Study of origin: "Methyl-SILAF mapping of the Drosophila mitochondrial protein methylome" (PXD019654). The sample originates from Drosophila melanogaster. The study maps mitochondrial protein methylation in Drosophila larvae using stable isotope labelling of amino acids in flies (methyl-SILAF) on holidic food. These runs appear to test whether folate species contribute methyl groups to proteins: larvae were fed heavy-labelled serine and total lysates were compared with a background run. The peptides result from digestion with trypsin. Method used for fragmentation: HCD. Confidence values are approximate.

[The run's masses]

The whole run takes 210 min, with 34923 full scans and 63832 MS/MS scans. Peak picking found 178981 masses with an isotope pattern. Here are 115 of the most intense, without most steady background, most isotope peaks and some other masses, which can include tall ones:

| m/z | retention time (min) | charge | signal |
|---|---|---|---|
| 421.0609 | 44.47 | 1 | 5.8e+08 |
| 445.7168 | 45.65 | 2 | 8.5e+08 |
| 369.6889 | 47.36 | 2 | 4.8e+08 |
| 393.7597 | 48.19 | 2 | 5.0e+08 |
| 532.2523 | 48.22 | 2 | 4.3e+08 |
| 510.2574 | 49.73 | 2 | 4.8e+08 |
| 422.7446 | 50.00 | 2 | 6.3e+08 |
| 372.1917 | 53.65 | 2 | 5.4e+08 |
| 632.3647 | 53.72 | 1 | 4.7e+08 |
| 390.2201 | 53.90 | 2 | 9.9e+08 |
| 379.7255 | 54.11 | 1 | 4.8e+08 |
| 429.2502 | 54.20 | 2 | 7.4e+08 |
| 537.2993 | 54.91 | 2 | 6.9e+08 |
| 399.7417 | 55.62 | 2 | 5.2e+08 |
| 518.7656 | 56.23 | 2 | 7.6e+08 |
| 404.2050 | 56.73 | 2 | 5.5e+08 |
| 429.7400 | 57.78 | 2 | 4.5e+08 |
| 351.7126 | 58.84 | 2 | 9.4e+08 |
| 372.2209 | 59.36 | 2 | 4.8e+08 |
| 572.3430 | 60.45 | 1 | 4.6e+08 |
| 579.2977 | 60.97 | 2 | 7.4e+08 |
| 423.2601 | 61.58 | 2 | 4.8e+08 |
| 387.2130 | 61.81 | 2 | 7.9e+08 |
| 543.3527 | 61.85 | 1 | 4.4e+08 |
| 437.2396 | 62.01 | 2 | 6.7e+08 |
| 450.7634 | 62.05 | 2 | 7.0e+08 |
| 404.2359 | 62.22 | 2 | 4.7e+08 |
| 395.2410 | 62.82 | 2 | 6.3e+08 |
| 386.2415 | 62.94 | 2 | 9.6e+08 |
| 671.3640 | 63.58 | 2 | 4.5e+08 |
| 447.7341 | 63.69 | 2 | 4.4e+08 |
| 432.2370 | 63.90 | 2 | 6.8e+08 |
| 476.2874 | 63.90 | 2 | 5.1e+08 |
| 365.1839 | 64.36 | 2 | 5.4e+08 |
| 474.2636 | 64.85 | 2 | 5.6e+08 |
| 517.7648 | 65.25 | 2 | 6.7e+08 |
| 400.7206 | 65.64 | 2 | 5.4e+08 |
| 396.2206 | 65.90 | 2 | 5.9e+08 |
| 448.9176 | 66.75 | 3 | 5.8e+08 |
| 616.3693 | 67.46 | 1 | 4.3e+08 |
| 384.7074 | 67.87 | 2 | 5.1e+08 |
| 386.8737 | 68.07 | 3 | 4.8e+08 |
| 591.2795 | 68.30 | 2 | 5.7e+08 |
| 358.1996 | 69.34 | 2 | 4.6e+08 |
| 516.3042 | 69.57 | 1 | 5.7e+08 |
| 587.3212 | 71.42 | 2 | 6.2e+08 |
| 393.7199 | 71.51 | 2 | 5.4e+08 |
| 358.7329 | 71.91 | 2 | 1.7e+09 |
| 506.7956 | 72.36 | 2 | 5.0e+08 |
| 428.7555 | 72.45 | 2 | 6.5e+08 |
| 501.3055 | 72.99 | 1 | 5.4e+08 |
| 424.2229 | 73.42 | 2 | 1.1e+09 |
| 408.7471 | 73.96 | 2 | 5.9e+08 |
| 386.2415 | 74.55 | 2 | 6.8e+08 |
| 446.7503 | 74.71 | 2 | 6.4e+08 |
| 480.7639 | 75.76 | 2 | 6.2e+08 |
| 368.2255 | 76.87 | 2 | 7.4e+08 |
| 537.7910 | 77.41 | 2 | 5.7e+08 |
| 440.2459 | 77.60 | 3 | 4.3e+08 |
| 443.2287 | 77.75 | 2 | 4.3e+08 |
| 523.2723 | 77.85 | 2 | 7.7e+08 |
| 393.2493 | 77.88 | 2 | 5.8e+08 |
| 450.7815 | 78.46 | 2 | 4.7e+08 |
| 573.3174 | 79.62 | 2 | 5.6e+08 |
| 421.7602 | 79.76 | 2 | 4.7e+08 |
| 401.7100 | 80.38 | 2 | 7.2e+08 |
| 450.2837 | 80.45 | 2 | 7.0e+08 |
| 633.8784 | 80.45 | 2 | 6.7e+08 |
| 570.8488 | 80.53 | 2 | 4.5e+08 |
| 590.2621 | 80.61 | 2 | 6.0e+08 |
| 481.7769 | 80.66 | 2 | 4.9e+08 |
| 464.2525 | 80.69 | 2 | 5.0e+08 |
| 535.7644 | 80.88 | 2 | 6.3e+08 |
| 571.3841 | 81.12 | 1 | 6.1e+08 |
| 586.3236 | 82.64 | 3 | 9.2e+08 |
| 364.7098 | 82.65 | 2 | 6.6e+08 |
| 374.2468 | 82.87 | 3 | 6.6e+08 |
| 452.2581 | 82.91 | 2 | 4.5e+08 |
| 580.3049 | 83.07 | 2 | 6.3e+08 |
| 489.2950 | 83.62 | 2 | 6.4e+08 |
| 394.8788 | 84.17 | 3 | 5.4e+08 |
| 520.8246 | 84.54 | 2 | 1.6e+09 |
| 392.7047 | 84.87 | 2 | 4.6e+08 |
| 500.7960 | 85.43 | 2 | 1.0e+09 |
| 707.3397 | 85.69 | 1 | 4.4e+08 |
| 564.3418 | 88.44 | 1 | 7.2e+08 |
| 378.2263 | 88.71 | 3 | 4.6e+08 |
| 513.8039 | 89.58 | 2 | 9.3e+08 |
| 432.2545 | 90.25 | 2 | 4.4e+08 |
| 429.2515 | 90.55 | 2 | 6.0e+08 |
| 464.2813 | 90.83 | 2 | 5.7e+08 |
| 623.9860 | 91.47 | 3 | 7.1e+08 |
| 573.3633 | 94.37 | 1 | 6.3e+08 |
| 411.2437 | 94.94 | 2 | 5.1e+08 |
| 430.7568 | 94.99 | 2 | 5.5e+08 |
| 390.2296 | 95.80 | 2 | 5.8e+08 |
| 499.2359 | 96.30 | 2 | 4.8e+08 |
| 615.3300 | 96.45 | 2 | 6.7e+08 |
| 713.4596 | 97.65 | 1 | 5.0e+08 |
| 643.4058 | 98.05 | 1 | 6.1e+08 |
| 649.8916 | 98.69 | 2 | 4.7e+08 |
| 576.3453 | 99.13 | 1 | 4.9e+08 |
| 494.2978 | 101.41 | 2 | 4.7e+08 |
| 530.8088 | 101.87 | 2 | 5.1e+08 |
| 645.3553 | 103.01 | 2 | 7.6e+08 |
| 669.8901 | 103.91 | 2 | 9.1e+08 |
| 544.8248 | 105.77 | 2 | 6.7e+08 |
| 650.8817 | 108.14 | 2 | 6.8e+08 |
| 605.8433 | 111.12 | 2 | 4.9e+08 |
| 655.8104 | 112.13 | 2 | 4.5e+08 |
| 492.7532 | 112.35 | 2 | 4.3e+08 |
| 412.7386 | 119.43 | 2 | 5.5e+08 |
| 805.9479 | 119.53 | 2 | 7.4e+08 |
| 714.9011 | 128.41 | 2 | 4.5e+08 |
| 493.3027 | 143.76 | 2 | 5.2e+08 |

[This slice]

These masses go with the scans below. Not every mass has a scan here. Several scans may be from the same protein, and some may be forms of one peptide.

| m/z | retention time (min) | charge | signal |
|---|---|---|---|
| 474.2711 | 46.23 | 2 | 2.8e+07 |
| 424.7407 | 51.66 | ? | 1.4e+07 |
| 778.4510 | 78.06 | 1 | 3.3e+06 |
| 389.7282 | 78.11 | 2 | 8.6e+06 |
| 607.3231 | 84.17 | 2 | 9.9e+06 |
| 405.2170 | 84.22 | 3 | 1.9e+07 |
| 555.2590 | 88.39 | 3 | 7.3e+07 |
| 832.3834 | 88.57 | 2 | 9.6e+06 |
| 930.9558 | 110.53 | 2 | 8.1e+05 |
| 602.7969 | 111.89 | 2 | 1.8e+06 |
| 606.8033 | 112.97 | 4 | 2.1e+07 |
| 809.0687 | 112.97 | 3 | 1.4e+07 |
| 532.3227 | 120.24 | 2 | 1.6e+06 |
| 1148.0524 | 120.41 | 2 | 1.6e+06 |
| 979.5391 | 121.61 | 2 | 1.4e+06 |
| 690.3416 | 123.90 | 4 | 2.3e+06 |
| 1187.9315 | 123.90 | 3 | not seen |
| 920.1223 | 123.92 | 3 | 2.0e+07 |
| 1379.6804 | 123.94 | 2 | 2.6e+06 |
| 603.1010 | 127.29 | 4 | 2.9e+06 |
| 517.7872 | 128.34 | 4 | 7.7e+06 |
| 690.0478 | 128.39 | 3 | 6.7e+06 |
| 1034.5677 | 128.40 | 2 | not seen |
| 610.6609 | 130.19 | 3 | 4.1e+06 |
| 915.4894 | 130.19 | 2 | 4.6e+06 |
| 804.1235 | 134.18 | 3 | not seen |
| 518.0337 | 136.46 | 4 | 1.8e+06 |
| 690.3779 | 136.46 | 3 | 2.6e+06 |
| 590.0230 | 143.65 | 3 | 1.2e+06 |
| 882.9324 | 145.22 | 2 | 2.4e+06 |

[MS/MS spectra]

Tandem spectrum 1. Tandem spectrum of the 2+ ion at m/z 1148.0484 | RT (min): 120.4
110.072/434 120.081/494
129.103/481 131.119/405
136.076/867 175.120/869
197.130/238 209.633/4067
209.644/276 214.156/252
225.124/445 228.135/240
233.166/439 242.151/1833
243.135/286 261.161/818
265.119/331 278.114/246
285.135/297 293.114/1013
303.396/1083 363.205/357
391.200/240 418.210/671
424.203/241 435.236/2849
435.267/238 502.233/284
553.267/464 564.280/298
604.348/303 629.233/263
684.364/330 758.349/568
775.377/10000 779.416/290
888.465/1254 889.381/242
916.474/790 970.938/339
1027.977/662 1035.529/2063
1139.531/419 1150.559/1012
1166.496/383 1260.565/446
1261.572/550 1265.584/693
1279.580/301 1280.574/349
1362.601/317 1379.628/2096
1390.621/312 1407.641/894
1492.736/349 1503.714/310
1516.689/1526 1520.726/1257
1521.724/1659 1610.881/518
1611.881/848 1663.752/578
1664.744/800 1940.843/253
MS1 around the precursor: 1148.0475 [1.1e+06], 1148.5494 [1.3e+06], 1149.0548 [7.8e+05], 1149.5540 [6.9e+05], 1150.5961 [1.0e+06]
Best candidate: LQLGGYFHNDDFIPNEPYR - confident
Identified fragments:
y_1 +R 175.120
y_3 +PY 435.236
y_4 +E 564.280
y_6 +PN 775.377
y_7 +I 888.465
y_8 +F 1035.529
y_9 +D 1150.559
y_10 +D 1265.584
y_11 +N 1379.628
y_12 +H 1516.689
y_13 +F 1663.752
y_16(2+) +GGY 970.938
b_2 +LQ 242.151
b_7 779.416
b_8 +H 916.474
b_11 +NDD 1260.565
b_12 +F 1407.641
b_13 +I 1520.726
y_3-NH3 418.210
y_6-NH3 758.349
y_11-NH3 1362.601
b_2-NH3 225.124
b_12-NH3 1390.621
a_2 214.156
a_13 1492.736
parent-NH3(2+) 1139.531
int. LGG 228.135
int. FI-CO 233.166
int. FI 261.161
int. GGY 278.114
int. FH 285.135
int. LGGY 391.200
imm(H) 110.072
imm(F) 120.081
imm(Y) 136.076
b_11+i 1261.572
b_13+i 1521.724
y_13+i 1664.744

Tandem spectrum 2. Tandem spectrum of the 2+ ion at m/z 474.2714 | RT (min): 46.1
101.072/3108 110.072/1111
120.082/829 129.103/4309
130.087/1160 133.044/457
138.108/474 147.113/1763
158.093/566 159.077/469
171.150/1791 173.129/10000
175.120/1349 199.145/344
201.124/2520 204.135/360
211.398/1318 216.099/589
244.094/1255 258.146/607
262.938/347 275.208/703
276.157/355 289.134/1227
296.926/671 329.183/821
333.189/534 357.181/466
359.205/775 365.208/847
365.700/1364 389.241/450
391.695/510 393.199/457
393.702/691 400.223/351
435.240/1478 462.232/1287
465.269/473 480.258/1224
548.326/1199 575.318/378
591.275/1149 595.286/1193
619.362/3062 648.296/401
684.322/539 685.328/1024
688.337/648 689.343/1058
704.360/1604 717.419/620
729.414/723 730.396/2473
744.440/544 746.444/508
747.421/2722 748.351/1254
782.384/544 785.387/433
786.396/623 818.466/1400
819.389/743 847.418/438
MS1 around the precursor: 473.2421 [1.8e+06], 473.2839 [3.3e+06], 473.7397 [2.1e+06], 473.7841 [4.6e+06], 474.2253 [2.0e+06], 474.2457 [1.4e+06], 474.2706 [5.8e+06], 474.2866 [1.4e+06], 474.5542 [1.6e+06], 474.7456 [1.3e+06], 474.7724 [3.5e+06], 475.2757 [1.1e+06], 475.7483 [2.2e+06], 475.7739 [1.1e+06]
Best candidate: SLQAIC[Carbamidomethyl]KK - confident
Identified fragments:
y_1 +K 147.113
y_2 +K 275.208
y_3 +C[Carbamidomethyl] 435.240
y_4 +I 548.326
y_5 +A 619.362
y_6 +Q 747.421
b_2 +SL 201.124
b_3 +Q 329.183
b_4 +A 400.223
y_1-H2O 129.103
y_1-NH3 130.087
y_6-NH3 730.396
y_6-NH3(2+) 365.700
a_2 173.129
parent-H2O(2+) 465.269
int. C[Carbamidomethyl]K 289.134
imm(Q) 101.072
imm(C(cam)) 133.044

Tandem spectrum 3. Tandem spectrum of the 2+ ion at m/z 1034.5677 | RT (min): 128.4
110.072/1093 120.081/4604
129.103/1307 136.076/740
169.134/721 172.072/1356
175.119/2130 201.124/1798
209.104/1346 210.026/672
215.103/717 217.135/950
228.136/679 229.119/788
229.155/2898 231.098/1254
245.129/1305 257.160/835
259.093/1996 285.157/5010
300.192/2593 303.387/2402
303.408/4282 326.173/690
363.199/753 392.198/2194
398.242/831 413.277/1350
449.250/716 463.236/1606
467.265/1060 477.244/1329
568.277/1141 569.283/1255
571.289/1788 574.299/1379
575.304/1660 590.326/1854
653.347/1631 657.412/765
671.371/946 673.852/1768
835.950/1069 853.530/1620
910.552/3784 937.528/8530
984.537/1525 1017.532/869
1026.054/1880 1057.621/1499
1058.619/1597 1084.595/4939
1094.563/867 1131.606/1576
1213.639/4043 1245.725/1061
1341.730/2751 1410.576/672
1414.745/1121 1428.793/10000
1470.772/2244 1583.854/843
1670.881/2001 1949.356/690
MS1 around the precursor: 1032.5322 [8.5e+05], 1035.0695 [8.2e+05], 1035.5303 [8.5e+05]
Best candidate: NGLLSLEKEFPHILNSTR - confident
Identified fragments:
y_1 +R 175.119
y_3 +ST 363.199
y_4 +N 477.244
y_5 +L 590.326
y_8 +PHI 937.528
y_9 +F 1084.595
y_10 +E 1213.639
y_11 +K 1341.730
y_11(2+) 671.371
y_12 +E 1470.772
y_13 +L 1583.854
y_14 +S 1670.881
y_14(2+) 835.950
b_2 +NG 172.072
b_3 +L 285.157
b_4 +L 398.242
b_9 984.537
b_10 +F 1131.606
b_5-H2O 467.265
a_3 257.160
parent-NH3(2+) 1026.054
int. LS 201.124
int. FP-CO 217.135
int. LN 228.136
int. FP 245.129
imm(H) 110.072
imm(F) 120.081

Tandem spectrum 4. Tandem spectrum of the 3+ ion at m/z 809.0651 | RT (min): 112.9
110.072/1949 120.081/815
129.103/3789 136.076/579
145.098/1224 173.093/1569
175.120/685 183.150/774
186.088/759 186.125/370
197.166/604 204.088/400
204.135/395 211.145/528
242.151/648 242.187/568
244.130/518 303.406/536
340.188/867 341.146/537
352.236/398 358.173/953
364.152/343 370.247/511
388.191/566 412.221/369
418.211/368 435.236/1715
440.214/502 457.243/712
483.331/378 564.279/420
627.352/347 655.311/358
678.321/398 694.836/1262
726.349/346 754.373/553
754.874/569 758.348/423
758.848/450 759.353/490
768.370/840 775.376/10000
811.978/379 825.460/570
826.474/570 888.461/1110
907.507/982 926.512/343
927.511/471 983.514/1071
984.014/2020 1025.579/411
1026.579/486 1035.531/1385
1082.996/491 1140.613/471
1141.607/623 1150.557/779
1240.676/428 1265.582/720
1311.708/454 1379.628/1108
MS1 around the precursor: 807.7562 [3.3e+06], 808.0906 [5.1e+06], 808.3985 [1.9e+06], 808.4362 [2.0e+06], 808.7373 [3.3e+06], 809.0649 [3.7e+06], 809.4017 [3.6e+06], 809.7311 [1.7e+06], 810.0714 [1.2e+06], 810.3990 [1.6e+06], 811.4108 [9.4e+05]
Best candidate: KLQLGGYFHNDDFIPNEPYR via the M+2 peak - probable
Identified fragments:
y_1 +R 175.120
y_3 +PY 435.236
y_4 +E 564.279
y_5 +N 678.321
y_6 +P 775.376
y_6(2+) 388.191
y_7 +I 888.461
y_8 +F 1035.531
y_9 +D 1150.557
y_10 +D 1265.582
y_11 +N 1379.628
y_12(2+) +H 758.848
b_2 +KL 242.187
b_3 +Q 370.247
b_4 +L 483.331
b_8 907.507
b_12(2+) 694.836
b_13(2+) +F 768.370
y_3-NH3 418.211
y_6-NH3 758.348
y_18-NH3(2+) 1082.996
b_3-H2O 352.236
int. IP-CO 183.150
int. IP 211.145
int. LQ 242.151
int. PNE 341.146
imm(H) 110.072
imm(F) 120.081
imm(Y) 136.076
y_12(2+)+i 759.353

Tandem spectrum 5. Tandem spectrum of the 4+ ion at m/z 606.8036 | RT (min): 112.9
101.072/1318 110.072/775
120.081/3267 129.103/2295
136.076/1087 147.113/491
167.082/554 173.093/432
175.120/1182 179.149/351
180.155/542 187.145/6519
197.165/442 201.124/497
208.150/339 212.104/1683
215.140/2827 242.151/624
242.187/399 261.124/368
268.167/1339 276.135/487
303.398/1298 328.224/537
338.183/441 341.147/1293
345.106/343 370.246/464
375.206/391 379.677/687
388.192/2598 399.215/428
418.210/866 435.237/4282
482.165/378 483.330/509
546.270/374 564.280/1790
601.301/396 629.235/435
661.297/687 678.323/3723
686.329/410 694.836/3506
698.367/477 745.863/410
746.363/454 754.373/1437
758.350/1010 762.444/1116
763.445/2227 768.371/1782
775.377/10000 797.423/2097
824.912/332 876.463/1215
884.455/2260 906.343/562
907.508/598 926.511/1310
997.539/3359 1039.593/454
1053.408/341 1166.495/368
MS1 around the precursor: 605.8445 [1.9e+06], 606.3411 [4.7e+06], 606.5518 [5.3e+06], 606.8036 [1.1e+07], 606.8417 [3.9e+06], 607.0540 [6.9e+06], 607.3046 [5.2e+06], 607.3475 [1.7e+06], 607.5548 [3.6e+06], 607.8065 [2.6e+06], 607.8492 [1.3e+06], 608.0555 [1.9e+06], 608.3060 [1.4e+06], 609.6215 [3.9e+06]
Best candidate: KLQLGGYFHNDDFIPNEPYR via the M+1 peak - confident
Identified fragments:
y_1 +R 175.120
y_2 +Y 338.183
y_3 +P 435.237
y_4 +E 564.280
y_5 +N 678.323
y_6 +P 775.377
y_6(2+) 388.192
b_2 +KL 242.187
b_3 +Q 370.246
b_4 +L 483.330
b_8 907.508
b_12(2+) 694.836
b_13(2+) +F 768.371
b_14(2+) +I 824.912
y_3-NH3 418.210
y_4-H2O 546.270
y_5-NH3 661.297
y_6-NH3 758.350
y_6-NH3(2+) 379.677
b_12-NH3(2+) 686.329
int. PN 212.104
int. LQ 242.151
int. PY 261.124
int. PNE 341.147
int. NDD 345.106
int. HNDD 482.165
imm(Q) 101.072
imm(H) 110.072
imm(F) 120.081
imm(Y) 136.076

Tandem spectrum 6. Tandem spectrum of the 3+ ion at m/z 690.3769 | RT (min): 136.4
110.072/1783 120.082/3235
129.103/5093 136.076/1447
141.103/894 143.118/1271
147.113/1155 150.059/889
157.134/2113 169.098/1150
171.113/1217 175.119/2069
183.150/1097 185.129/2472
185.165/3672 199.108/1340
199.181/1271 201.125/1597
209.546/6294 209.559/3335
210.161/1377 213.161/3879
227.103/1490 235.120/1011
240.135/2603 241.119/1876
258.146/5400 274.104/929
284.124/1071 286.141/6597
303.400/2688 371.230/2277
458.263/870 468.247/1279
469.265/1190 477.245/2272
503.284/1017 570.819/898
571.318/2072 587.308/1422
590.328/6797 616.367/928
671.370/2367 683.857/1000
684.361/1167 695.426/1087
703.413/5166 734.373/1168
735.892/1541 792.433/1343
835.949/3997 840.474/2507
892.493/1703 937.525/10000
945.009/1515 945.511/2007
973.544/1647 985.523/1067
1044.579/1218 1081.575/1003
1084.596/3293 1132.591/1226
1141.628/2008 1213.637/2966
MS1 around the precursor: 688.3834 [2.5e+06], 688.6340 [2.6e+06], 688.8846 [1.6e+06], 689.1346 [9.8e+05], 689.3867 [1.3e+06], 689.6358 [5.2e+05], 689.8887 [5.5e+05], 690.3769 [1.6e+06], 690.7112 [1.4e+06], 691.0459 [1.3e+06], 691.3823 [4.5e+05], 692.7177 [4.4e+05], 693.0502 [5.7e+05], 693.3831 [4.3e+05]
Relative to scan 3, the neutral mass is about 0.99 Da heavier. The peaks in common include that scan's y_1, y_4, y_5, y_8, y_9, y_10, y_11(2+) and y_14(2+). Moved by the same mass: scan 3's b_3 to 286.141, b_9 to 985.523, b_10 to 1132.591.
Best candidate: N[Deamidated]GLLSLEKEFPHILNSTR - probable
Identified fragments:
y_1 +R 175.119
y_4 +NST 477.245
y_5 +L 590.328
y_6 +I 703.413
y_7 +H 840.474
y_8 +P 937.525
y_8(2+) 469.265
y_9 +F 1084.596
y_10 +E 1213.637
y_11(2+) +K 671.370
y_12(2+) +E 735.892
y_13(2+) +L 792.433
y_14(2+) +S 835.949
y_15(2+) +L 892.493
b_3 +N[Deamidated]GL 286.141
b_9 985.523
b_10 +F 1132.591
b_12(2+) +PH 683.857
b_5-H2O 468.247
a_3 258.146
int. GL-CO 143.118
int. GL 171.113
int. LS 201.125
int. PH 235.120
int. LEK 371.230
int. SLEK 458.263
imm(H) 110.072
imm(F) 120.082
b_12(2+)+i 684.361

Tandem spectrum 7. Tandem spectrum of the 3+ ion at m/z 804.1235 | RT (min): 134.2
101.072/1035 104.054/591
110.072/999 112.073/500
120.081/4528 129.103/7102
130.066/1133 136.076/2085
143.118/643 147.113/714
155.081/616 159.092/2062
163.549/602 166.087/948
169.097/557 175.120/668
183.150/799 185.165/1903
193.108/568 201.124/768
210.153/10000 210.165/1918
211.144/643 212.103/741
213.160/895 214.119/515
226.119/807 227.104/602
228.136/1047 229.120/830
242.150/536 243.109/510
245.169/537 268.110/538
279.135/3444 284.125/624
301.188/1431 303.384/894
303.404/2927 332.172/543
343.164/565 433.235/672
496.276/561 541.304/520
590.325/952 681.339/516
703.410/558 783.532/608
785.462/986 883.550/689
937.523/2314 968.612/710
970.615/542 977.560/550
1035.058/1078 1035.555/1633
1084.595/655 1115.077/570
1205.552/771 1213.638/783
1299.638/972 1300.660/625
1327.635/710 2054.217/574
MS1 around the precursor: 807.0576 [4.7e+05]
Best candidate: VLKN[Deamidated]GLLSLEKEFPHILNSTR via the M+1 peak - probable
Identified fragments:
y_1 +R 175.120
y_5 590.325
y_6 +I 703.410
y_8 +PH 937.523
y_9 +F 1084.595
y_10 +E 1213.638
y_18(2+) 1035.058
b_2 +VL 213.160
b_5-NH3 496.276
a_2 185.165
imm(H) 110.072
imm(F) 120.081
y_18(2+)+i 1035.555

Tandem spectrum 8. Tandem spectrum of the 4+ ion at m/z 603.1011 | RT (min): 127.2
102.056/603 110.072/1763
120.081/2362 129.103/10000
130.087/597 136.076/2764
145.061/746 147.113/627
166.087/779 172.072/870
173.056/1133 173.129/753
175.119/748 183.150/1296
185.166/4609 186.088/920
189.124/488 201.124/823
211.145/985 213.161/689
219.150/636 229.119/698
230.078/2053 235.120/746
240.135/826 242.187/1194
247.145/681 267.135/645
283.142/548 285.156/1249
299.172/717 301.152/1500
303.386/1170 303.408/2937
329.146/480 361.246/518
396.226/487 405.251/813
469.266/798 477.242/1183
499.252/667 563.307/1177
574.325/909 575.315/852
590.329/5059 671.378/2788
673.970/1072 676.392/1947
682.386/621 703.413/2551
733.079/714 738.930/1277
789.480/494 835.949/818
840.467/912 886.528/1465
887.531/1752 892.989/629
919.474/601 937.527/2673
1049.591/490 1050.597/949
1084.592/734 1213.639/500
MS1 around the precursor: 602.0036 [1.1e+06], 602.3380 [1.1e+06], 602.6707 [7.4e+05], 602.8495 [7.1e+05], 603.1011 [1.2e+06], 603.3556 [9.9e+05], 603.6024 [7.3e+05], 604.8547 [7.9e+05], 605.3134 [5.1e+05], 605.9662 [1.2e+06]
Best candidate: VLKNGLLSLEKEFPHILNSTR via the M+1 peak - probable
Identified fragments:
y_1 +R 175.119
y_4 +NST 477.242
y_5 +L 590.329
y_6 +I 703.413
y_7 +H 840.467
y_8 +P 937.527
y_8(2+) 469.266
y_9 +F 1084.592
y_10 +E 1213.639
y_14(2+) 835.949
b_2 +VL 213.161
b_4-H2O(2+) 219.150
a_2 185.166
int. NGL 285.156
imm(E) 102.056
imm(H) 110.072
imm(F) 120.081

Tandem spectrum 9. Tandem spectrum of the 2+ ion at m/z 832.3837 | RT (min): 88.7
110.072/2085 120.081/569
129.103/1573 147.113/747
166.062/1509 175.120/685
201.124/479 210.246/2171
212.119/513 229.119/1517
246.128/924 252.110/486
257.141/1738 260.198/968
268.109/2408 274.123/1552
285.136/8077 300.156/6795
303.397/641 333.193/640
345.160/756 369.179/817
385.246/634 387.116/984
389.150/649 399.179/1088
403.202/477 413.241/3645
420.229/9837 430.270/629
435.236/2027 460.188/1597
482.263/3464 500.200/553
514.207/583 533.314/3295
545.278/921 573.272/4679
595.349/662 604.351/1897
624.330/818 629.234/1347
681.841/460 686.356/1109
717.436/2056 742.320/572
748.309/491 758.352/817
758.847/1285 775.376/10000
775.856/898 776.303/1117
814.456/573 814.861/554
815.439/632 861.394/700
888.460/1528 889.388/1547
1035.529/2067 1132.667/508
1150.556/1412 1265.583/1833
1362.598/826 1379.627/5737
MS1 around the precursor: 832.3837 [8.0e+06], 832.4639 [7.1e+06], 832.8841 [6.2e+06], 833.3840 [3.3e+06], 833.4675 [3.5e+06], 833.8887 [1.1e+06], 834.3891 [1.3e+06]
Against scan 1, the neutral mass is about 631.33 Da lighter. Shared peaks include scan 1's y_1, y_3, y_6, y_7, y_8, y_9, y_10 and y_11. Shifted by that mass: scan 1's b_11 to 629.234 (b_5 here), b_12 to 776.303 (b_6 here), b_13 to 889.388 (b_7 here).
Best candidate: FHNDDFIPNEPYR - confident
Identified fragments:
y_1 +R 175.120
y_3 +PY 435.236
y_6 +PNE 775.376
y_7 +I 888.460
y_8 +F 1035.529
y_9 +D 1150.556
y_10 +D 1265.583
y_11 +N 1379.627
y_12(2+) +H 758.847
b_2 +FH 285.136
b_3 +N 399.179
b_4 +D 514.207
b_5 +D 629.234
b_6 +F 776.303
b_7 +I 889.388
y_6-NH3 758.352
y_11-NH3 1362.598
a_2 257.141
a_6 748.309
a_7 861.394
int. HN 252.110
imm(H) 110.072
imm(F) 120.081

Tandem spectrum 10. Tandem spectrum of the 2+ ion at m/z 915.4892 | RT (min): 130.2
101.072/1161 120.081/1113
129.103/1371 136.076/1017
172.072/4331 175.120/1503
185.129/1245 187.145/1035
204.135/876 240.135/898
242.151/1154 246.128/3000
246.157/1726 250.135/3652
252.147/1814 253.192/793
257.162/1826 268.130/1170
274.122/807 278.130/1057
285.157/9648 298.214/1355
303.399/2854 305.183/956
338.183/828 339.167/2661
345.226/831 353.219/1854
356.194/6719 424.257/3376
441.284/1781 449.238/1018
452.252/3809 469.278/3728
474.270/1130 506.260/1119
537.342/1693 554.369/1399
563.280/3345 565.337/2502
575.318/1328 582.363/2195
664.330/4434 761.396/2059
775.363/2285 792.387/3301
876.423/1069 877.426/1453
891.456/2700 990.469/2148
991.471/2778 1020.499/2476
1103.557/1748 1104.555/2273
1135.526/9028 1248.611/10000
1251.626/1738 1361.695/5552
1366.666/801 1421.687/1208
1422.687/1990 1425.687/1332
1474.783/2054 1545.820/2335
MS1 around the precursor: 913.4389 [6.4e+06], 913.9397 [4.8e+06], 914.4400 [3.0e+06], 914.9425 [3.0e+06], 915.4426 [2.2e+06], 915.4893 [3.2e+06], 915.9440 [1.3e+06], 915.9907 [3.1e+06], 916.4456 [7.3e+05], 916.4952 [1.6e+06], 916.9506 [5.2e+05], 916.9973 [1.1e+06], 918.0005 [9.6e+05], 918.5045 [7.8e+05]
Best candidate: NGIALLIDEVQTGGGSTGK - confident
Identified fragments:
y_2 +GK 204.135
y_3 +T 305.183
y_5 +GS 449.238
y_6 +G 506.260
y_7 +G 563.280
y_8 +T 664.330
y_9 +Q 792.387
y_10 +V 891.456
y_11 +E 1020.499
y_12 +D 1135.526
y_13 +I 1248.611
y_14 +L 1361.695
y_15 +L 1474.783
y_16 +A 1545.820
b_2 +NG 172.072
b_3 +I 285.157
b_4 +A 356.194
b_5 +L 469.278
b_6 +L 582.363
y_1-H2O 129.103
y_9-NH3 775.363
b_3-NH3 268.130
b_4-H2O 338.183
b_4-NH3 339.167
b_5-NH3 452.252
b_6-NH3 565.337
a_3 257.162
a_5 441.284
a_6 554.369
int. IA 185.129
int. GIA 242.151
int. IAL 298.214
imm(Q) 101.072

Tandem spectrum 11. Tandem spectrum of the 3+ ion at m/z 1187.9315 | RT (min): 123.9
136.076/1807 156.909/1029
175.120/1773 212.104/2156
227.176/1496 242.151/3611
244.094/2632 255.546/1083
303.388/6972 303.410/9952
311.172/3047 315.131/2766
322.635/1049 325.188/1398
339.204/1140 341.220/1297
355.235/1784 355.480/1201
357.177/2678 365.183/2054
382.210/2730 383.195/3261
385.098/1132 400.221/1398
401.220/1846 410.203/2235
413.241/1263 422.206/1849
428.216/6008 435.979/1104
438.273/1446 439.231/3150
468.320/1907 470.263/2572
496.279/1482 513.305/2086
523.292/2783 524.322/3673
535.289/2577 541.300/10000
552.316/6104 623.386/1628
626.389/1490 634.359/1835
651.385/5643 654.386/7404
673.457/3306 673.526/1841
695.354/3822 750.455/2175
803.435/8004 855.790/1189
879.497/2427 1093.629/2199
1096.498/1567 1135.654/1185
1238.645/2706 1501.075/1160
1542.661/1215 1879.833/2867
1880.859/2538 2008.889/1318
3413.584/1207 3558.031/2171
Best candidate: NPVAGIVVEPIQSEGGDNEASPEFFRSLQAIC[Carbamidomethyl]K via the M+3 peak - probable
Identified fragments:
b_2 +NP 212.104
b_3 +V 311.172
b_4 +A 382.210
b_5 +G 439.231
b_6 +I 552.316
b_7 +V 651.385
b_8 +V 750.455
b_9 +E 879.497
y_7-H2O(2+) 401.220
b_4-NH3 365.183
b_5-NH3 422.206
b_6-NH3 535.289
b_7-NH3 634.359
a_6 524.322
a_7 623.386
int. AGI 242.151
int. EGG 244.094
int. NEA 315.131
int. PVAG 325.188
int. PIQ 339.204
int. VAGI 341.220
int. SLQA 400.221
int. PVAGI 438.273

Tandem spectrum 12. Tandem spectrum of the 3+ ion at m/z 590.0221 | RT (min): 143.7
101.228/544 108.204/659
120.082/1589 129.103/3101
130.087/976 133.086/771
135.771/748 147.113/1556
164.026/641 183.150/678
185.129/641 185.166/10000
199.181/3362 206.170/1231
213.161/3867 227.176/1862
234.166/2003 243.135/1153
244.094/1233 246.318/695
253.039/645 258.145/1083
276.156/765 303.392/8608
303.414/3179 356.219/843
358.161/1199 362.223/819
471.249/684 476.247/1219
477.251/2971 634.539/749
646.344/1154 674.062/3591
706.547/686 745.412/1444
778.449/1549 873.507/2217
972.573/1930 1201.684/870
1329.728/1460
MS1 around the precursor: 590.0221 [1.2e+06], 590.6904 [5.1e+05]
Best candidate: VLLLEEVVKVIQEEK - confident
Identified fragments:
y_1 +K 147.113
y_2 +E 276.156
y_5 +IQE 646.344
y_6 +V 745.412
y_7 +K 873.507
y_8 +V 972.573
y_11 +EEV 1329.728
y_13(2+) +LL 778.449
b_2 +VL 213.161
y_1-H2O 129.103
y_1-NH3 130.087
y_2-H2O 258.145
a_2 185.166
int. LLE 356.219
int. EEV 358.161
int. LEEV 471.249

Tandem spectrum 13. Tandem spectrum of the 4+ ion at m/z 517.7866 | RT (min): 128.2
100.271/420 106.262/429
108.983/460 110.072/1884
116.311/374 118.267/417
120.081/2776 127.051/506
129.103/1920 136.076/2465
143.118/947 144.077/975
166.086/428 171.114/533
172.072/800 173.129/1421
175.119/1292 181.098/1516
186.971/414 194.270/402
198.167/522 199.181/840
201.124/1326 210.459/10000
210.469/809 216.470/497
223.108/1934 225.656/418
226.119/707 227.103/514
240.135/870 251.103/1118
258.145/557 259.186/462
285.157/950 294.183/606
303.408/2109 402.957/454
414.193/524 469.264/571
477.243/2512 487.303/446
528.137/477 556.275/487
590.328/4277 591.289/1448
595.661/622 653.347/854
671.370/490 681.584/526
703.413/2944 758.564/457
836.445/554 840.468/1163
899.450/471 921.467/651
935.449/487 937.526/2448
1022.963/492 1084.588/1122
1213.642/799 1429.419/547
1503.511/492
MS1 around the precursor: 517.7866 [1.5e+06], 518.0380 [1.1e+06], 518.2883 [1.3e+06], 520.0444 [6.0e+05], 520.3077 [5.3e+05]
The same neutral mass as scan 3, at another charge and at about the same time. Shared peaks include that scan's b_3, y_1, y_4, y_5, y_8, y_9, y_10 and y_11(2+).
Best candidate: NGLLSLEKEFPHILNSTR - confident
Identified fragments:
y_1 +R 175.119
y_4 +NST 477.243
y_5 +L 590.328
y_6 +I 703.413
y_7 +H 840.468
y_8 +P 937.526
y_8(2+) 469.264
y_9 +F 1084.588
y_10 +E 1213.642
y_11(2+) +K 671.370
b_2 +NG 172.072
b_3 +L 285.157
a_2 144.077
imm(H) 110.072
imm(F) 120.081

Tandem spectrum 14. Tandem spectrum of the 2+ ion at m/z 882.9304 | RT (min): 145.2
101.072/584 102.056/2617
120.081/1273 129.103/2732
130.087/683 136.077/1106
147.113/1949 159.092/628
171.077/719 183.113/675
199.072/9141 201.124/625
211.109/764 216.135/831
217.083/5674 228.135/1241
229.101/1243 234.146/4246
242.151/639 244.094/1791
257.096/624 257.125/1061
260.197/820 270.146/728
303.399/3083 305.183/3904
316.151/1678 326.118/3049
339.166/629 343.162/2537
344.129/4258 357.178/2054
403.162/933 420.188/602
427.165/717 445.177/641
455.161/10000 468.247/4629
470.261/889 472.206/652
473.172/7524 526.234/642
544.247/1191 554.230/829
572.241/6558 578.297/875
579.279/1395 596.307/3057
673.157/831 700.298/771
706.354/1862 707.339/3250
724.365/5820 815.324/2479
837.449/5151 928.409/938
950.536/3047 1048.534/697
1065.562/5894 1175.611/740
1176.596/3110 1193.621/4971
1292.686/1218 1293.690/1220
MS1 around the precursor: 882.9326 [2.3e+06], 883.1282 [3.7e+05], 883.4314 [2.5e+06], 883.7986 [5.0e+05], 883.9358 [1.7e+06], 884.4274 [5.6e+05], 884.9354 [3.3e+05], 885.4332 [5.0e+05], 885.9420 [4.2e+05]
Best candidate: C[Pyro-carbamidomethyl]LSEVQDLIQQYASK - likely
Identified fragments:
y_1 +K 147.113
y_2 +S 234.146
y_3 +A 305.183
y_4 +Y 468.247
y_5 +Q 596.307
y_6 +Q 724.365
y_7 +I 837.449
y_8 +L 950.536
y_9 +D 1065.562
y_10 +Q 1193.621
y_11 +V 1292.686
b_2 +C[Pyro-carbamidomethyl]L 257.096
b_3 +S 344.129
b_4 +E 473.172
b_5 +V 572.241
b_6 +Q 700.298
b_7 +D 815.324
b_8 +L 928.409
y_1-H2O 129.103
y_1-NH3 130.087
y_2-H2O 216.135
y_5-H2O 578.297
y_5-NH3 579.279
y_6-H2O 706.354
y_6-NH3 707.339
y_9-NH3 1048.534
y_10-H2O 1175.611
y_10-NH3 1176.596
b_3-H2O 326.118
b_4-H2O 455.161
b_5-H2O 554.230
a_2 229.101
a_4 445.177
a_5 544.247
int. LS-H2O 183.113
int. SE-H2O 199.072
int. LS 201.124
int. SE 217.083
int. VQ 228.135
int. IQ 242.151
int. QD 244.094
int. QQ 257.125
int. SEV 316.151
int. EVQ-H2O 339.166
int. VQD 343.162
int. EVQ 357.178
int. QQY 420.188
int. QDLI 470.261
int. EVQD 472.206
imm(Q) 101.072
imm(E) 102.056
imm(Y) 136.077
y_11+i 1293.690

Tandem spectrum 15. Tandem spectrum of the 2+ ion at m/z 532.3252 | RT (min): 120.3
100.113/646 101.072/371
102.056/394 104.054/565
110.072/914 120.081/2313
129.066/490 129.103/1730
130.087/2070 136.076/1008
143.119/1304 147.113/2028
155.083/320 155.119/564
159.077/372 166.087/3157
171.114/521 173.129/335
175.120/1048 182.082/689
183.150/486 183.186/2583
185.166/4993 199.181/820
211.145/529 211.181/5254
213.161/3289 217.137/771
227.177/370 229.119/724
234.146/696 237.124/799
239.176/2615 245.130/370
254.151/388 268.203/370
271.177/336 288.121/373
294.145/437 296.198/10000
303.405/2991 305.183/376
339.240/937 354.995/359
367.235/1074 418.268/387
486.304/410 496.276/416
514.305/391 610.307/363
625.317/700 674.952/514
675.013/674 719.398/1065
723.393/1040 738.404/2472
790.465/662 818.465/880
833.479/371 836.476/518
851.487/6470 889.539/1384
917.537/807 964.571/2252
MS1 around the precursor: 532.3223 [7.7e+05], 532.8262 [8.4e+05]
Compared with scan 12, this peptide measures about 704.41 Da lighter. The peaks in common include that scan's b_2 and y_1. Shifted by that mass: that scan's y_11 to 625.317 (y_5 here).
Best candidate: VLLLEEVVK with a sodium ion in place of a proton (+21.982 Da); the site is not settled - probable
Identified fragments:
y_1 +K 147.113
y_4 +E[Cation:Na]VV 496.276
y_5 +E 625.317
y_6 +L 738.404
y_7 +L 851.487
y_8 +L 964.571
b_2 +VL 213.161
b_6 719.398
b_7 +V 818.465
b_8 +V 917.537
y_1-H2O 129.103
y_1-NH3 130.087
y_7-H2O 833.479
a_2 185.166
a_8 889.539
imm(E) 102.056

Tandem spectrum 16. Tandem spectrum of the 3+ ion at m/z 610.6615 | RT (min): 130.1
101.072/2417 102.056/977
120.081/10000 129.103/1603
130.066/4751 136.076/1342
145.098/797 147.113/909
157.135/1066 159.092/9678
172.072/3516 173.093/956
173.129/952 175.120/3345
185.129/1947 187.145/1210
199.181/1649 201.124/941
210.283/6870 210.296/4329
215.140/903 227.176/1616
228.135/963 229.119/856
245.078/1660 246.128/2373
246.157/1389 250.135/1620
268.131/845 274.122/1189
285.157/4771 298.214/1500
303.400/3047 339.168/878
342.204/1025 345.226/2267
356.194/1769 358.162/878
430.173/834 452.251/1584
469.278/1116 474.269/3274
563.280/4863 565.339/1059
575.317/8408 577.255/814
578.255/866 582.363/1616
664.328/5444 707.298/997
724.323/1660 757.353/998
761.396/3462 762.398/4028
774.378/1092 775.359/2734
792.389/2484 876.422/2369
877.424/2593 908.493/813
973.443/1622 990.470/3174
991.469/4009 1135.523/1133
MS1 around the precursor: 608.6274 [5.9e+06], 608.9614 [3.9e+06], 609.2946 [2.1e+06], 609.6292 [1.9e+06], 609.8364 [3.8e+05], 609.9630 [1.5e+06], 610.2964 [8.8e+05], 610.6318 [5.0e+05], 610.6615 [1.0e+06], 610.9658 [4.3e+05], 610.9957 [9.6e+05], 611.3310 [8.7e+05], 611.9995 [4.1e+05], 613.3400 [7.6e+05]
Same neutral mass as scan 10, at another charge and at about the same time. Recurring here: that scan's b_3, b_4, b_5, b_6, y_7, y_8, y_9 and y_12.
Best candidate: NGIALLIDEVQTGGGSTGK - confident
Identified fragments:
y_1 +K 147.113
y_7 563.280
y_8 +T 664.328
y_9 +Q 792.389
y_12 +DEV 1135.523
b_2 +NG 172.072
b_3 +I 285.157
b_4 +A 356.194
b_5 +L 469.278
b_6 +L 582.363
y_1-H2O 129.103
y_9-H2O 774.378
y_9-NH3 775.359
b_3-NH3 268.131
b_4-NH3 339.168
b_5-NH3 452.251
b_6-NH3 565.339
int. IAL 298.214
int. LID 342.204
int. IDE 358.162
imm(Q) 101.072
imm(E) 102.056

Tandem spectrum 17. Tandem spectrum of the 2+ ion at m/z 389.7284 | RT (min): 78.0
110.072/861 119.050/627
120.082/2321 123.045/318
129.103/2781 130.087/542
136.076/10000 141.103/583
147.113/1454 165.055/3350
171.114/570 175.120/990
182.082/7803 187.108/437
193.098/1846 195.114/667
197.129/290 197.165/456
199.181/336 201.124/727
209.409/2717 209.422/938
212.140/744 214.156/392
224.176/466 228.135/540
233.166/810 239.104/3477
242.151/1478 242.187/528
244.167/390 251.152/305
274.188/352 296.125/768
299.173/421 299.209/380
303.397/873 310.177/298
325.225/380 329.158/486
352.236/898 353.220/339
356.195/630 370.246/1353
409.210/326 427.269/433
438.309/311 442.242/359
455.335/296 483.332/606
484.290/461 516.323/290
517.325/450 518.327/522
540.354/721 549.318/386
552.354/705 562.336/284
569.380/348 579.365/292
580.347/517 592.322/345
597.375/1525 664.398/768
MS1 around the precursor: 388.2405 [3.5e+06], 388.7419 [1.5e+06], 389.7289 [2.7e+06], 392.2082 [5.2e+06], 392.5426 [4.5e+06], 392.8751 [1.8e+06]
Best candidate: KLQLGGY - probable
Identified fragments:
y_1 +Y 182.082
y_2 +G 239.104
y_3 +G 296.125
y_4 +L 409.210
b_2 +KL 242.187
b_3 +Q 370.246
b_4 +L 483.332
b_5 +G 540.354
b_6 +G 597.375
b_2-H2O 224.176
b_3-H2O 352.236
b_3-NH3 353.220
b_4-H2O(2+) 233.166
b_6-H2O 579.365
b_6-NH3 580.347
a_4 455.335
a_6 569.380
int. LG 171.114
int. LQ-CO 214.156
int. LGG 228.135
int. LQ 242.151
int. QLG 299.173
int. QLGG 356.195
imm(Y) 136.076

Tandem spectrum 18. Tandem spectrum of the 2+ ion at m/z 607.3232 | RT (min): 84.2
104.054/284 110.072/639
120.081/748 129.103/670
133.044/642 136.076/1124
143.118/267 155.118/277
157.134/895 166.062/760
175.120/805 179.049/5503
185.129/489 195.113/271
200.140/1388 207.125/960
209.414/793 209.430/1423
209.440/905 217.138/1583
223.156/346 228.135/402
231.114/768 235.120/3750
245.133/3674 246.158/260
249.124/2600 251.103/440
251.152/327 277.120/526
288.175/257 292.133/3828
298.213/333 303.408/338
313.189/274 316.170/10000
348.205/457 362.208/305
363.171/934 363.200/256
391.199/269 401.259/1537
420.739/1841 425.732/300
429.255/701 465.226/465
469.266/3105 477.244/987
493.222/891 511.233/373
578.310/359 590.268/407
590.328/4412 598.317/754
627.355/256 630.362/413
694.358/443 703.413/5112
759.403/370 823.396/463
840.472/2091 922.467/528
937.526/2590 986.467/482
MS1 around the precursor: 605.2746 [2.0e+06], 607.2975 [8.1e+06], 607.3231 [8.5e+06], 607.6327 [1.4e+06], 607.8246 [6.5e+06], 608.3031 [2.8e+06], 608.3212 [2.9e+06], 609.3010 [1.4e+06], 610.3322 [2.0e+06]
Relative to scan 13, the neutral mass is about 854.49 Da lighter. The peaks in common include that scan's y_1, y_4, y_5, y_6, y_7, y_8 and y_8(2+).
Best candidate: EFPHILNSTR - confident
Identified fragments:
y_1 +R 175.120
y_3 +ST 363.200
y_4 +N 477.244
y_5 +L 590.328
y_6 +I 703.413
y_7 +H 840.472
y_7(2+) 420.739
y_8 +P 937.526
y_8(2+) 469.266
b_2 +EF 277.120
b_4 +PH 511.233
b_4-H2O 493.222
a_2 249.124
parent-H2O(2+) 598.317
int. PHI 348.205
imm(H) 110.072
imm(F) 120.081

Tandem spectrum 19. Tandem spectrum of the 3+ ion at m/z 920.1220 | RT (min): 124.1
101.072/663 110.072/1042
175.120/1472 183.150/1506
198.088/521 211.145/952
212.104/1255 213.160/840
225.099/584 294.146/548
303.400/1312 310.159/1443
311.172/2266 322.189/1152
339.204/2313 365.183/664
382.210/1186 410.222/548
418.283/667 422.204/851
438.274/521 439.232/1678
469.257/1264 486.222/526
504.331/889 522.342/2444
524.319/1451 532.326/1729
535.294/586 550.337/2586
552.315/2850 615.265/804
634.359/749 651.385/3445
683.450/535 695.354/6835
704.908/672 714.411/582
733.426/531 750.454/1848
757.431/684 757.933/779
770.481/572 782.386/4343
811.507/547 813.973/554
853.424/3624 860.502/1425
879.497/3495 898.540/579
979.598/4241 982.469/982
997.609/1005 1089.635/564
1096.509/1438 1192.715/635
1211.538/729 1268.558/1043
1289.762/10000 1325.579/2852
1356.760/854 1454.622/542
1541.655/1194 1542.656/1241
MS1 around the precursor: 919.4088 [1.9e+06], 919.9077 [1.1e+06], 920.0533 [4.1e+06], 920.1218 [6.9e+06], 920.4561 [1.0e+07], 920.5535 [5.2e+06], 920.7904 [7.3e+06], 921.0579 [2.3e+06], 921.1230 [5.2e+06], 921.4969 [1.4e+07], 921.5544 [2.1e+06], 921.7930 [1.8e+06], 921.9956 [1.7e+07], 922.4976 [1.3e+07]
Best candidate: NPVAGIVVEPIQSEGGDNEASPEFFR - confident
Identified fragments:
y_1 +R 175.120
y_2 +F 322.189
y_3 +F 469.257
y_5 +PE 695.354
y_6 +S 782.386
y_7 +A 853.424
y_8 +E 982.469
y_9 +N 1096.509
y_10 +D 1211.538
y_11 +G 1268.558
y_12 +G 1325.579
y_13 +E 1454.622
y_14 +S 1541.655
b_2 +NP 212.104
b_3 +V 311.172
b_4 +A 382.210
b_5 +G 439.232
b_6 +I 552.315
b_7 +V 651.385
b_8 +V 750.454
b_9 +E 879.497
b_11 +PI 1089.635
b_3-NH3 294.146
b_4-NH3 365.183
b_5-NH3 422.204
b_6-NH3 535.294
b_7-NH3 634.359
b_8-NH3 733.426
a_6 524.319
int. PI-CO 183.150
int. PI 211.145
int. PIQ 339.204
int. PVAGI 438.274
imm(Q) 101.072
y_14+i 1542.656
Apparently also in the isolation window: VLISHPNVPAPALELLR (2+, m/z 920.05): b_2 213.160, b_5 550.337, y_7 811.507, b_8 860.502, y_9 979.598, y_11 1192.715, y_12 1289.762

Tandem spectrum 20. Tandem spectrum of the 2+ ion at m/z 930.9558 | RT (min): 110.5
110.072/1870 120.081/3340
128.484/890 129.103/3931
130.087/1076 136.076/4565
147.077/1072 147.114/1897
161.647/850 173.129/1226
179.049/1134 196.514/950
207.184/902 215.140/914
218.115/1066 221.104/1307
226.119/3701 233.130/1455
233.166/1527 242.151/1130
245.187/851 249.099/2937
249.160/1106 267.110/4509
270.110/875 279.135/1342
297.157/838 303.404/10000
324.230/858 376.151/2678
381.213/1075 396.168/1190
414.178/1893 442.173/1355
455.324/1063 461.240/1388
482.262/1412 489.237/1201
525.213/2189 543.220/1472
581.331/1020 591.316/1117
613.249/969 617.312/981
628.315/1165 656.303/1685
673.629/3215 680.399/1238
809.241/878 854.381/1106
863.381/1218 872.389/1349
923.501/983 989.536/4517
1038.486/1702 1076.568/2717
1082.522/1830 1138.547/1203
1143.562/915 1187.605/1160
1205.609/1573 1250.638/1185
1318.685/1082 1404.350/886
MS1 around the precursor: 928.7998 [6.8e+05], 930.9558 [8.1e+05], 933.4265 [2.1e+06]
Best candidate: EHFELESPPDVVTFSK - confident
Identified fragments:
y_1 +K 147.114
y_3 +FS 381.213
y_4 +T 482.262
y_5 +V 581.331
y_6 +V 680.399
y_9 +PPD 989.536
y_10 +S 1076.568
y_11 +E 1205.609
y_12 +L 1318.685
b_2 +EH 267.110
b_3 +F 414.178
b_4 +E 543.220
b_5 +L 656.303
b_7 +ES 872.389
y_1-H2O 129.103
y_1-NH3 130.087
y_11-H2O 1187.605
b_2-H2O 249.099
b_3-H2O 396.168
b_4-H2O 525.213
b_7-H2O 854.381
imm(H) 110.072
imm(F) 120.081

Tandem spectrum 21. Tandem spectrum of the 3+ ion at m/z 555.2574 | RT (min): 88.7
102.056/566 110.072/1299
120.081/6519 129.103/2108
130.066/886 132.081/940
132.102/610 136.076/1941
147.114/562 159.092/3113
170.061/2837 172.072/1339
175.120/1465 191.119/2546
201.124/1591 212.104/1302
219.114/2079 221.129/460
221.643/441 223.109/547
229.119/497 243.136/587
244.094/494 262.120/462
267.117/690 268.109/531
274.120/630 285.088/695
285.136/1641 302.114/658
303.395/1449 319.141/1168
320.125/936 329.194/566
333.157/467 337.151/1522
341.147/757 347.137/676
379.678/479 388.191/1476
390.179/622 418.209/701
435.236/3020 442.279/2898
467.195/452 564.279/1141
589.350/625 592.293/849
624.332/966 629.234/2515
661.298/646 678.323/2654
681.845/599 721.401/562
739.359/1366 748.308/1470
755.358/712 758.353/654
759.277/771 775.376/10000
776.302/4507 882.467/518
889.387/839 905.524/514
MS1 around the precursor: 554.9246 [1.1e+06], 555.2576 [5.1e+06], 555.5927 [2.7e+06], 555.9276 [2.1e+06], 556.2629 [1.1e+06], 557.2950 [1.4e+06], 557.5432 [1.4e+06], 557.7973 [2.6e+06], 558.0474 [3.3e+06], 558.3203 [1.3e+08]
Same neutral mass as scan 9, in a different charge state and at about the same time. Shared peaks include that scan's b_2, b_5, b_6, b_7, y_1, y_3 and y_6.
Best candidate: FHNDDFIPNEPYR - confident
Identified fragments:
y_1 +R 175.120
y_3 +PY 435.236
y_4 +E 564.279
y_5 +N 678.323
y_6 +P 775.376
y_6(2+) 388.191
b_2 +FH 285.136
b_5 +NDD 629.234
b_6 +F 776.302
b_7 +I 889.387
y_3-NH3 418.209
y_5-NH3 661.298
y_6-NH3 758.353
y_6-NH3(2+) 379.678
b_6-NH3 759.277
a_6 748.308
int. PN 212.104
int. NE 244.094
int. PNE 341.147
imm(E) 102.056
imm(H) 110.072
imm(F) 120.081
imm(Y) 136.076

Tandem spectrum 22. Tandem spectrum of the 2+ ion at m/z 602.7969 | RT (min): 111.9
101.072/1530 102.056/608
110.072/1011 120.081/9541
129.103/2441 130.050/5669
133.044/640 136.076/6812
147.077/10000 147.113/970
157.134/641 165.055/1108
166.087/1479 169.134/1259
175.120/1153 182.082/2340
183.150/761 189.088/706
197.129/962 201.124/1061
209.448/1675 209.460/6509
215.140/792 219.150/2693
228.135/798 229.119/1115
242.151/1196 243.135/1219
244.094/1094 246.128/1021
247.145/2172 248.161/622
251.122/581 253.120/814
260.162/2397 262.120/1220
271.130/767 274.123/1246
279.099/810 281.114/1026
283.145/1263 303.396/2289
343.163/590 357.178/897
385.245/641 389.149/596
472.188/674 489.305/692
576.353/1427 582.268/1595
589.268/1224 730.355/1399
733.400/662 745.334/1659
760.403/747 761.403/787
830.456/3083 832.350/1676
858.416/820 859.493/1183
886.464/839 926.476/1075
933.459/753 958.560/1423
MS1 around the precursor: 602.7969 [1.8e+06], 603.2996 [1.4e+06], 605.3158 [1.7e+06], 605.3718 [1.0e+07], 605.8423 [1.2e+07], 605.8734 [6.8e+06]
Best candidate: C[Carbamidomethyl]LSEVQDLIQ - probable
Identified fragments:
y_1 +Q 147.077
y_2 +I 260.162
b_2 +C[Carbamidomethyl]L 274.123
b_5 +SEV 589.268
b_7 +QD 832.350
y_1-NH3 130.050
y_2-H2O 242.151
y_2-NH3 243.135
b_4-H2O 472.188
a_1 133.044
a_2 246.128
int. VQD 343.163
int. EVQ 357.178
imm(Q) 101.072
imm(E) 102.056

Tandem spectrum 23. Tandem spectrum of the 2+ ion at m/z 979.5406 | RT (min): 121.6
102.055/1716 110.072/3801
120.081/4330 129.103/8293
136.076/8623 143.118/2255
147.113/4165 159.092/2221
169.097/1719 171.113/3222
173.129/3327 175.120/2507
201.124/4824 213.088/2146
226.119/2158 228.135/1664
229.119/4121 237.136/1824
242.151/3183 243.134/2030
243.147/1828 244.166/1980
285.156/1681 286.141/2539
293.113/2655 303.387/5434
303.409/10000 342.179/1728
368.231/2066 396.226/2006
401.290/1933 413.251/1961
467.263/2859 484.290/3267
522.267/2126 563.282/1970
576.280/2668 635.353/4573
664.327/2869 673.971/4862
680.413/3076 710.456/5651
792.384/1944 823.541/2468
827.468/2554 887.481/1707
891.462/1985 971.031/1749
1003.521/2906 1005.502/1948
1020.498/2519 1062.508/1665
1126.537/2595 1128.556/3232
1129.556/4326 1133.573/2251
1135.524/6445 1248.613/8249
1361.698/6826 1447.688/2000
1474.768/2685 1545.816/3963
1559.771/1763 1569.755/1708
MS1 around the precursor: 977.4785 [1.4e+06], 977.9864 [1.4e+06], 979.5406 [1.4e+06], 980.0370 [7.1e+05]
Against scan 10, this peptide measures about 128.10 Da heavier. Shared peaks include that scan's y_9, y_10, y_11, y_12, y_13, y_14, y_15 and y_16. Shifted by that mass: that scan's b_3 to 413.251 (b_4 here), b_4 to 484.290 (b_5 here), b_6 to 710.456 (b_7 here).
Best candidate: KNGIALLIDEVQTGGGSTGK - confident
Identified fragments:
y_1 +K 147.113
y_7 563.282
y_8 +T 664.327
y_9 +Q 792.384
y_10 +V 891.462
y_11 +E 1020.498
y_12 +D 1135.524
y_13 +I 1248.613
y_14 +L 1361.698
y_15 +L 1474.768
y_16 +A 1545.816
b_2 +KN 243.147
b_4 +GI 413.251
b_5 +A 484.290
b_7 +LL 710.456
b_8 +I 823.541
y_1-H2O 129.103
b_2-NH3 226.119
b_4-NH3 396.226
b_5-NH3 467.263
parent-NH3(2+) 971.031
int. GIA 242.151
int. NGI 285.156
imm(E) 102.055

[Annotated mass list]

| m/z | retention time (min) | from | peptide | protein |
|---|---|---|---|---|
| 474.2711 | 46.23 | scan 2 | SLQAIC[Carbamidomethyl]KK | Gabat |
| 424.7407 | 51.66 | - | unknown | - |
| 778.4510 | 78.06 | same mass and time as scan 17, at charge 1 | KLQLGGY | Gabat |
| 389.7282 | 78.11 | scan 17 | KLQLGGY | Gabat |
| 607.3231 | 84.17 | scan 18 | EFPHILNSTR | Gabat |
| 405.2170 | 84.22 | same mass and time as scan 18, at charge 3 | EFPHILNSTR | Gabat |
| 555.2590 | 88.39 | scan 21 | FHNDDFIPNEPYR | Gabat |
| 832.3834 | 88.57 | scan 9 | FHNDDFIPNEPYR | Gabat |
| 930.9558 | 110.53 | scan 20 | EHFELESPPDVVTFSK | Gabat |
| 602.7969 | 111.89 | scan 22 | C[Carbamidomethyl]LSEVQDLIQ | Gabat |
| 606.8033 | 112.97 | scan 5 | KLQLGGYFHNDDFIPNEPYR via the M+1 peak | Gabat |
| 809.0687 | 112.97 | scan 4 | KLQLGGYFHNDDFIPNEPYR via the M+2 peak | Gabat |
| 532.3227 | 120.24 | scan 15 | VLLLEEVVK plus a sodium ion in place of a proton (+21.982 Da), site not determined | Gabat |
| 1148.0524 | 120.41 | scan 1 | LQLGGYFHNDDFIPNEPYR | Gabat |
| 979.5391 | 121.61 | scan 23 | KNGIALLIDEVQTGGGSTGK | Gabat |
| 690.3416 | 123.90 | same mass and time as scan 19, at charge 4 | NPVAGIVVEPIQSEGGDNEASPEFFR | Gabat |
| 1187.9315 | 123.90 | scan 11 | NPVAGIVVEPIQSEGGDNEASPEFFRSLQAIC[Carbamidomethyl]K via the M+3 peak | Gabat |
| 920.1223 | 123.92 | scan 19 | NPVAGIVVEPIQSEGGDNEASPEFFR | Gabat |
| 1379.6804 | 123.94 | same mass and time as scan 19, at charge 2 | NPVAGIVVEPIQSEGGDNEASPEFFR | Gabat |
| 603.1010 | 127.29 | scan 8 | VLKNGLLSLEKEFPHILNSTR via the M+1 peak | Gabat |
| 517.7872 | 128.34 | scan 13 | NGLLSLEKEFPHILNSTR | Gabat |
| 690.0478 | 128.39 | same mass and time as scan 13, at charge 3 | NGLLSLEKEFPHILNSTR | Gabat |
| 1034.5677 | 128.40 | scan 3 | NGLLSLEKEFPHILNSTR | Gabat |
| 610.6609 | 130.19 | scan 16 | NGIALLIDEVQTGGGSTGK | Gabat |
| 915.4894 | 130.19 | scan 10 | NGIALLIDEVQTGGGSTGK | Gabat |
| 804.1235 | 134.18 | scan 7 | VLKN[Deamidated]GLLSLEKEFPHILNSTR via the M+1 peak | Gabat |
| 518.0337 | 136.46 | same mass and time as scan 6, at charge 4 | N[Deamidated]GLLSLEKEFPHILNSTR | Gabat |
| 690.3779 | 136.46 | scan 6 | N[Deamidated]GLLSLEKEFPHILNSTR | Gabat |
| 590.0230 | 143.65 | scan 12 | VLLLEEVVKVIQEEK | Gabat |
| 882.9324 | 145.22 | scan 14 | C[Pyro-carbamidomethyl]LSEVQDLIQQYASK (uncertain) | Gabat, if the peptide is right |

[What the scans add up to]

- Scans 1, 2, 3, 4, 5, 6, 7, 8, 9, 10, 11, 12, 13, 15, 16, 17, 18, 19, 20, 21, 22 and 23: 16 peptides of (S)-3-amino-2-methylpropionate transaminase (Gabat, Q8MYV0). These scans cover residues 257-266, 272-324, 329-364, 376-390 and 401-421 of its 486 residues. Scan 14 may belong here too.